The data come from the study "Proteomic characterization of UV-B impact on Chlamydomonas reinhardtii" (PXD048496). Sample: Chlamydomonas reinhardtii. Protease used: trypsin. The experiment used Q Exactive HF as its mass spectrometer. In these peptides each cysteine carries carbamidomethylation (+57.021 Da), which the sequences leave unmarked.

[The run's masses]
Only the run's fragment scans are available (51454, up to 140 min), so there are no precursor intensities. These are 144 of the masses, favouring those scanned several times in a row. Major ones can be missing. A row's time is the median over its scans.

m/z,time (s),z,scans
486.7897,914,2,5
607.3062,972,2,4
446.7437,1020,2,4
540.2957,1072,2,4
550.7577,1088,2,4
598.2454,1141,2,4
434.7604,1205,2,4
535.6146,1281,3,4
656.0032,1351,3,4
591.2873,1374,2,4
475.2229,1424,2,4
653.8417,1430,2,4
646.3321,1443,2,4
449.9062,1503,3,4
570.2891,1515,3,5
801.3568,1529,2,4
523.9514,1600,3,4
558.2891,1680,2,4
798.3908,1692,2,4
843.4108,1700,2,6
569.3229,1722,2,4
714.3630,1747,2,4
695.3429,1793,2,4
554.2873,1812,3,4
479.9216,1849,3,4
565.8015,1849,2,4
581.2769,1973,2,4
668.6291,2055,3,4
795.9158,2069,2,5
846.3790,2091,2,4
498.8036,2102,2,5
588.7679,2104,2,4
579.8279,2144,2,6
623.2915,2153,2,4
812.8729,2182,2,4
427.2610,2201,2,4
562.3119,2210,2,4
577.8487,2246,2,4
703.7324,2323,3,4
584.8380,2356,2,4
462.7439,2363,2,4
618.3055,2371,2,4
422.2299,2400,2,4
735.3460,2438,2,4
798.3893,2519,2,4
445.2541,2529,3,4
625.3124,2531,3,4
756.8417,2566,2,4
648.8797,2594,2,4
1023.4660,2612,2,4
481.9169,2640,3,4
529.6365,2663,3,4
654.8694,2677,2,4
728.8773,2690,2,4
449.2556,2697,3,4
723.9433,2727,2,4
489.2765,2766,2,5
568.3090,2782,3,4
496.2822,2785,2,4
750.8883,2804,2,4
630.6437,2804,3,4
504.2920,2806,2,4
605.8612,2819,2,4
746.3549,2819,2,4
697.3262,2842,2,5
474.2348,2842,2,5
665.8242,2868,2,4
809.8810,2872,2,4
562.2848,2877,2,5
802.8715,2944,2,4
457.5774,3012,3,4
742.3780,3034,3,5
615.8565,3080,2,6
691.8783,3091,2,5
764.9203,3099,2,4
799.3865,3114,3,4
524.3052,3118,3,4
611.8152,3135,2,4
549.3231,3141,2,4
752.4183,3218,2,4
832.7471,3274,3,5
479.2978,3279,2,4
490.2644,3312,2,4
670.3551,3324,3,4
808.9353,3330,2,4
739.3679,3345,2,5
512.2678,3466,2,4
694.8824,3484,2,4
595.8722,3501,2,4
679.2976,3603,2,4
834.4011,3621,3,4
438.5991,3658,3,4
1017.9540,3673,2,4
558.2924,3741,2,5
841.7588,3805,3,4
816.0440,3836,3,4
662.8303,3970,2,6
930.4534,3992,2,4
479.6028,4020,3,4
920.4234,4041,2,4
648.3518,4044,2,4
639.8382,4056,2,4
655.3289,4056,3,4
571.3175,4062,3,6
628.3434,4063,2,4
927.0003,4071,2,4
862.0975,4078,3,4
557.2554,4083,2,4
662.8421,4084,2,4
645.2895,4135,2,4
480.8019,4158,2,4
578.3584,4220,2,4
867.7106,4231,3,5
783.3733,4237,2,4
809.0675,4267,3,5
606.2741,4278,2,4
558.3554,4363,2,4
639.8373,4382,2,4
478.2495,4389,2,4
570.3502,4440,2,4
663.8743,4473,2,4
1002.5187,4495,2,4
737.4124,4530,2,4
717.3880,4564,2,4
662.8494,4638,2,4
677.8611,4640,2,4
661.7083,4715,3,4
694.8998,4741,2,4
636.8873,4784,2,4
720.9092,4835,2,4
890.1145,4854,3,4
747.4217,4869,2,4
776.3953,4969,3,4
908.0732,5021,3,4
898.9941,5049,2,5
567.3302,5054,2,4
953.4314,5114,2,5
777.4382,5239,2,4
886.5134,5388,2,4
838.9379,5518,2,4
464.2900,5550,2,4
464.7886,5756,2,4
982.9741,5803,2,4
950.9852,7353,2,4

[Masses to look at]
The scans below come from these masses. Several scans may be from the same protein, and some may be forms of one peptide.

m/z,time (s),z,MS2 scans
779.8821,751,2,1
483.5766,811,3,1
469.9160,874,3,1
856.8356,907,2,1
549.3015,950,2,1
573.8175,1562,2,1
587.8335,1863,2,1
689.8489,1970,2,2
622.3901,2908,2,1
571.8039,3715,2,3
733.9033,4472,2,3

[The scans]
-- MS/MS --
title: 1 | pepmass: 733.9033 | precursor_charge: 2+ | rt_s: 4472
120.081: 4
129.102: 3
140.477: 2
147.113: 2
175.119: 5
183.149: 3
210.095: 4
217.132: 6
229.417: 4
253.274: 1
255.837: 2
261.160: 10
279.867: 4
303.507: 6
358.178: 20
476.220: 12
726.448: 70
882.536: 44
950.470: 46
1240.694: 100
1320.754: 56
Likeliest peptide: EPPFNGVPLLEVR 0.90
Protein: Protein kinase domain-containing protein (CHLRE_08g384900v5, A0A2K3DIA9)
Matched peaks: y11 (1240.694), y6 (726.448), y12-NH3 (1320.754), y8 (882.536), y1 (175.119), Imm-F (120.081)

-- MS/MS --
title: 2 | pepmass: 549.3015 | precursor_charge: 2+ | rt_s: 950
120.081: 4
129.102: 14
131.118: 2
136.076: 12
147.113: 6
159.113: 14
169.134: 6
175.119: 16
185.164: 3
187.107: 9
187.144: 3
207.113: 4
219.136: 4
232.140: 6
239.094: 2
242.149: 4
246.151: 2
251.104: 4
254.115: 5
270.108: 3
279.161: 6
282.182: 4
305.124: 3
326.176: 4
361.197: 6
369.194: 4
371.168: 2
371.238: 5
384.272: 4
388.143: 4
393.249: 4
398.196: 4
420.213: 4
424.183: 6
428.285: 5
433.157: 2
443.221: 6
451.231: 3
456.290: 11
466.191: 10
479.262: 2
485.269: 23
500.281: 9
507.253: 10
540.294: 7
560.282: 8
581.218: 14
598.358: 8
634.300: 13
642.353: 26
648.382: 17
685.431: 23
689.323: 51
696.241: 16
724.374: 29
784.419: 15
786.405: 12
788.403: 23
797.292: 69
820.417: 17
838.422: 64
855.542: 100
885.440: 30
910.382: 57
Likeliest peptide: VIPVENVDGR 0.99
Protein: Peptidase M14 domain-containing protein (CHLRE_16g668950v5, A8JB30)
Matched peaks: y6 (689.323), y8 (885.440), y7 (788.403), y1 (175.119), y5 (560.282), prec-H2O++ (540.294), y8++ (443.221), y2 (232.140), a2 (185.164)
Probably co-isolated: SVLTDDCMR, 2+, precursor 548.74. Ions: b2 (187.107), y3 (466.191), y4 (581.218), y5 (696.241), y6 (797.292), y7 (910.382)

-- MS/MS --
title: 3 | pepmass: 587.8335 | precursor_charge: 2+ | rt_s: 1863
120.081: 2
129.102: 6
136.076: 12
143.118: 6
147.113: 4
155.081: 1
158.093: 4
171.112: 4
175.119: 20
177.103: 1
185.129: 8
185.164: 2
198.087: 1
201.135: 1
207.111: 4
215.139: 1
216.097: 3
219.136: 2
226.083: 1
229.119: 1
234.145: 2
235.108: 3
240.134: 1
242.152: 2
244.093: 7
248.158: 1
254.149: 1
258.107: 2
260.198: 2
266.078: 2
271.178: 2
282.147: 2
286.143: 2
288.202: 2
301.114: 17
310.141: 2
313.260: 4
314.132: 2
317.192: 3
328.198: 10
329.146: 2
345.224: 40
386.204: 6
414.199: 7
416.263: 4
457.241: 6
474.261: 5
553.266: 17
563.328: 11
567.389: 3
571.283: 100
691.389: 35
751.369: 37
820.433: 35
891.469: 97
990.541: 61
Likeliest peptide: IAVAEQFVAAR 0.99
Protein: Uncharacterized protein (CHLRE_08g362650v5, A0A2K3DGM1)
Matched peaks: y8 (891.469), y9 (990.541), y6 (691.389), y7 (820.433), y1 (175.119), y5 (563.328), b2 (185.129), int. AV-CO (143.118), int. AV (171.112), y1-NH3 (158.093), y4 (416.263), y3 (317.192), int. AVA (242.152), Imm-F (120.081), int. AEQ (329.146), int. EQ (258.107)

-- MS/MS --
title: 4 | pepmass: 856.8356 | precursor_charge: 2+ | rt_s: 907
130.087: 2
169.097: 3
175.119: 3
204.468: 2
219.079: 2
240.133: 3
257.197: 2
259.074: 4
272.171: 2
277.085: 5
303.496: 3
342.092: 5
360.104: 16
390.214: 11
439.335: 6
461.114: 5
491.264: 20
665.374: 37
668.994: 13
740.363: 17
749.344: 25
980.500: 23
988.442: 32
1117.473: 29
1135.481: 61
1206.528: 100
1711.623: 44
Likeliest peptide: DDEM[Oxidation]AEEQEETGWK 0.90
Protein: Transmembrane 9 superfamily member (CHLRE_16g675958v5, A0A2K3CTZ8)
Matched peaks: y10 (1206.528), y9 (1135.481), y8-H2O (988.442), y9-H2O (1117.473), y6 (749.344), y4 (491.264), b3 (360.104), y3 (390.214), int. EM[Oxidation] (277.085), b3-H2O (342.092), int. EM[Oxidation]-H2O (259.074), int. M[Oxidation]A (219.079), y1-NH3 (130.087)

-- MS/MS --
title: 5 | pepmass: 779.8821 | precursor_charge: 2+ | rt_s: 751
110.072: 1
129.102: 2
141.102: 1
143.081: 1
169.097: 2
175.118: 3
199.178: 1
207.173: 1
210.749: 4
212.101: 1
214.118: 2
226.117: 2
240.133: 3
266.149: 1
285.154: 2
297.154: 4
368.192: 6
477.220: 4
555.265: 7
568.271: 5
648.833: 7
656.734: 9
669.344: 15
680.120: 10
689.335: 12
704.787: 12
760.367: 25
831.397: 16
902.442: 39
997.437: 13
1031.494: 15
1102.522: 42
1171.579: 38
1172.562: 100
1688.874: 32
Likeliest peptide: AAAATAAEAAAGGAGGGASR 0.99
Protein: Midasin (CHLRE_03g161800v5, A0A2K3DWG3)
Matched peaks: y14 (1102.522), y12 (902.442), y10 (760.367), y11 (831.397), y13 (1031.494), y9 (689.335), b5-H2O (368.192), y1 (175.118), b3 (214.118), b4 (285.154), b2 (143.081)

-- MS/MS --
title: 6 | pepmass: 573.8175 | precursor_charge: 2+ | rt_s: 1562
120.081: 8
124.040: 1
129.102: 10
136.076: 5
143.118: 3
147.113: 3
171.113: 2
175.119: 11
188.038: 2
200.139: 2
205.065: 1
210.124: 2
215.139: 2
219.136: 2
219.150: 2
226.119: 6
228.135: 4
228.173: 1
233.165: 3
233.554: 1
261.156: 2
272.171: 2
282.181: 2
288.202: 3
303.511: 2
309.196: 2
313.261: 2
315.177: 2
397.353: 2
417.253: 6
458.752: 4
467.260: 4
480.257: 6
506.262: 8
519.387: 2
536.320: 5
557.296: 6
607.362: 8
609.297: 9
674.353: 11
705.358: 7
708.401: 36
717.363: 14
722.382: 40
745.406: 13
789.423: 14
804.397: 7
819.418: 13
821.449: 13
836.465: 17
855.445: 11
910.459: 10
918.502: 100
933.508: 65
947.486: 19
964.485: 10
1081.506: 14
Likeliest peptide: VNPQTAFLTR 0.99
Protein: SCP2 domain-containing protein (CHLRE_14g633550v5, A8IUL9)
Matched peaks: y8 (933.508), y6 (708.401), y7 (836.465), y1 (175.119), y5 (607.362), Imm-F (120.081), y4 (536.320), y8++ (467.260), y8-NH3++ (458.752)

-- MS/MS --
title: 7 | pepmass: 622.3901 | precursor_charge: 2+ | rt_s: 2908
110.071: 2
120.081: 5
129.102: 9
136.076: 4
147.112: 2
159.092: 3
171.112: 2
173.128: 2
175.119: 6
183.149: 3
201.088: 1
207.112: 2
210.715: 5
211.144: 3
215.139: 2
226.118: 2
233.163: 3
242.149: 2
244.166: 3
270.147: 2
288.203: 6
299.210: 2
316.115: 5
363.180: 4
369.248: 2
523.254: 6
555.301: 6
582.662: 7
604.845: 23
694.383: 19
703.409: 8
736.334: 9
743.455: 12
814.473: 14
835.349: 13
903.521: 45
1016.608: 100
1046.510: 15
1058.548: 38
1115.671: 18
Likeliest peptide: KVLSLSQILSR 0.98
Protein: Small ribosomal subunit protein bS18c (rps18, O20032)
Matched peaks: y9 (1016.608), y8 (903.521), y10 (1115.671), y6 (703.409), y1 (175.119), b2-NH3 (211.144), int. QI (242.149)

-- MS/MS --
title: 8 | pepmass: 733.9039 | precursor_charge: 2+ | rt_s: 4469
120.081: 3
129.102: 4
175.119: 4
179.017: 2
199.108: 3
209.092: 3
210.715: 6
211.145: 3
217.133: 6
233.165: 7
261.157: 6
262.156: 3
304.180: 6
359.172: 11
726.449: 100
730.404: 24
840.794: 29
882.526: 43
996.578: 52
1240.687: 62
Same precursor as scan 1 and at about the same time. Recurring here: scan 1's y1, y6, y8 and y11.
Likeliest peptide: EPPFNGVPLLEVR 0.90
Protein: Protein kinase domain-containing protein (CHLRE_08g384900v5, A0A2K3DIA9)
Matched peaks: y6 (726.449), y11 (1240.687), y9 (996.578), y8 (882.526), int. PFN (359.172), y1 (175.119), a2 (199.108), b2-H2O (209.092), Imm-F (120.081)

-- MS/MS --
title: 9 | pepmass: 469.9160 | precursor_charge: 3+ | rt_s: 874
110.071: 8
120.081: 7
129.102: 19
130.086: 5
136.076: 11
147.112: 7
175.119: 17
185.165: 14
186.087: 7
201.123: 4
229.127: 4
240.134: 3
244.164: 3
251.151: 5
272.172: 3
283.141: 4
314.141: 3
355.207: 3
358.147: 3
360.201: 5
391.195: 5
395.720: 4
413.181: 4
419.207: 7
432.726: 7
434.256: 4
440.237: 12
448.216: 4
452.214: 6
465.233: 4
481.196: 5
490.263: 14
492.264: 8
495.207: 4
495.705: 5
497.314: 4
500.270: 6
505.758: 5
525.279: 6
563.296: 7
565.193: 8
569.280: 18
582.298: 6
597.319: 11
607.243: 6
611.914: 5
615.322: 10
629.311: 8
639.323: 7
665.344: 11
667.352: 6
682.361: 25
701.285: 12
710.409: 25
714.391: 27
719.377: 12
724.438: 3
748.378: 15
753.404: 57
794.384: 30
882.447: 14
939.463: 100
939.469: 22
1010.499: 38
Likeliest peptide: LVGGAAGEALEQHR 0.99
Protein: Uncharacterized protein (CHLRE_04g215750v5, A0A2K3DTR4)
Matched peaks: y8 (939.463), y6 (753.404), y9 (1010.499), y5 (682.361), y4 (569.280), y1 (175.119), a2 (185.165), y7 (882.447), y3 (440.237), y5-NH3 (665.344), Imm-H (110.071), y13-NH3++ (639.323), int. GGA (186.087), y7-H2O++ (432.726), y9++ (505.758)

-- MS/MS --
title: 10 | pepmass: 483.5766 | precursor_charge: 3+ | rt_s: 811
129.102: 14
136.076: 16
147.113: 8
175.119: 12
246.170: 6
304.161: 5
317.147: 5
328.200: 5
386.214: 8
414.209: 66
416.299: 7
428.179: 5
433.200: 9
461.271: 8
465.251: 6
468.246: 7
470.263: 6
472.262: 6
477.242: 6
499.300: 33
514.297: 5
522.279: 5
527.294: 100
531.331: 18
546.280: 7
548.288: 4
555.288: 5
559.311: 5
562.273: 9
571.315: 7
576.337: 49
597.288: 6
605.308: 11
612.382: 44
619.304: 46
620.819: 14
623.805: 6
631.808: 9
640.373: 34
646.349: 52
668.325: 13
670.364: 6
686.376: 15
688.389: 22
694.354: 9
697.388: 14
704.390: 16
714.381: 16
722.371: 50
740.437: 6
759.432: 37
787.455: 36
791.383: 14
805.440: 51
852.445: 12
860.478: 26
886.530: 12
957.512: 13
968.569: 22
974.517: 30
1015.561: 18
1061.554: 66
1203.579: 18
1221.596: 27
Likeliest peptide: INCSNTLDDRLK 0.99
Protein: Uncharacterized protein (CHLRE_17g734500v5, A8IW47)
Matched peaks: y9 (1061.554), y5 (646.349), y6 (759.432), y8 (974.517), y10 (1221.596), y7 (860.478), y4 (531.331), y10-H2O (1203.579), y1-H2O (129.102), y8-NH3 (957.512), y11++ (668.325), y1 (147.113), y3 (416.299), y4-NH3 (514.297), y9-H2O++ (522.279)
Probably co-isolated: RQELITQSQTLK, 3+, precursor 482.28. Ions: b3 (414.209), b4 (527.294), y5 (576.337), b5 (640.373), y6 (704.390), y7 (805.440)

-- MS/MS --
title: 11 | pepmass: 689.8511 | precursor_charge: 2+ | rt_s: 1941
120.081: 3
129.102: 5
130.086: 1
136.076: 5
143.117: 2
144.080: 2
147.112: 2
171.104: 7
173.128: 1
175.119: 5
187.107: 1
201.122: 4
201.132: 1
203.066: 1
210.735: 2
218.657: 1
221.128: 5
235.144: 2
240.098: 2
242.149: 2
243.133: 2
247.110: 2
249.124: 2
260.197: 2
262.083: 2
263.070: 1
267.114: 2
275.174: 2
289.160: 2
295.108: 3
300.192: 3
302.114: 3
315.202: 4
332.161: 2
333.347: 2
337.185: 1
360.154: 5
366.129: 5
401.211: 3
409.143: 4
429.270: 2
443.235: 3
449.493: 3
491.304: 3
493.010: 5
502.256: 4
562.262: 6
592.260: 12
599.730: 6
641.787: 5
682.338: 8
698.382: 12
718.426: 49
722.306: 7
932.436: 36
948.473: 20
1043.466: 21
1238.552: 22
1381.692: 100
Likeliest peptide: SLVFPSSVSNDAR 0.30
Protein: Protein kinase domain-containing protein (CHLRE_06g278230v5, A0A2K3DP88), if the peptide is right
Matched peaks: y9 (932.436), y5 (562.262), y1 (175.119), b2 (201.122), b3 (300.192), Imm-F (120.081), a2 (173.128)

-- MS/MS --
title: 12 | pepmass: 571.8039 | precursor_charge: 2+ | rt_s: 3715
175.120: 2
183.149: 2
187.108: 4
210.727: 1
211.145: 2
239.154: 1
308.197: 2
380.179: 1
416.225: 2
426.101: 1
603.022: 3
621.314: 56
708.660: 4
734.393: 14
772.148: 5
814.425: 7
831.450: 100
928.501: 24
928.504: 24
Likeliest peptide: DVPPLPWYR 0.99
Protein: Transmembrane 9 superfamily member (CHLRE_16g675958v5, A0A2K3CTZ8)
Matched peaks: y6 (831.450), y4 (621.314), y7 (928.504), y5 (734.393), y6-NH3 (814.425), a2 (187.108), int. PL-CO (183.149), int. PPL (308.197), y6++ (416.225), int. PL (211.145), y1 (175.120)

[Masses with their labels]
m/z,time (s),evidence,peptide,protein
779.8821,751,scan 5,AAAATAAEAAAGGAGGGASR,Midasin (A0A2K3DWG3)
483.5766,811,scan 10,INCSNTLDDRLK,Uncharacterized protein (A8IW47)
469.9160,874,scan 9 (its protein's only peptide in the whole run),LVGGAAGEALEQHR,Uncharacterized protein (A0A2K3DTR4) (rests on one peptide)
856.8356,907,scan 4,DDEM[Oxidation]AEEQEETGWK,Transmembrane 9 superfamily member (A0A2K3CTZ8)
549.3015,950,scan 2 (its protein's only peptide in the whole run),VIPVENVDGR,Peptidase M14 domain-containing protein (A8JB30) (rests on one peptide)
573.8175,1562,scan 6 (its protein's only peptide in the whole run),VNPQTAFLTR,SCP2 domain-containing protein (A8IUL9) (rests on one peptide)
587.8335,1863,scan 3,IAVAEQFVAAR,Uncharacterized protein (A0A2K3DGM1)
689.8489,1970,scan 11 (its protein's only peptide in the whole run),SLVFPSSVSNDAR (only a guess),"Protein kinase domain-containing protein (A0A2K3DP88), if the peptide is right (rests on one peptide)"
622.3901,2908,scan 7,KVLSLSQILSR,rps18
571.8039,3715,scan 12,DVPPLPWYR,Transmembrane 9 superfamily member (A0A2K3CTZ8)
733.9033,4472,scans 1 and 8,EPPFNGVPLLEVR,Protein kinase domain-containing protein (A0A2K3DIA9)

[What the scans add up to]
- Scans 4 and 12: 2 peptides of Transmembrane 9 superfamily member (CHLRE_16g675958v5, A0A2K3CTZ8). These scans cover residues 226-239 and 401-409 of its 554 residues.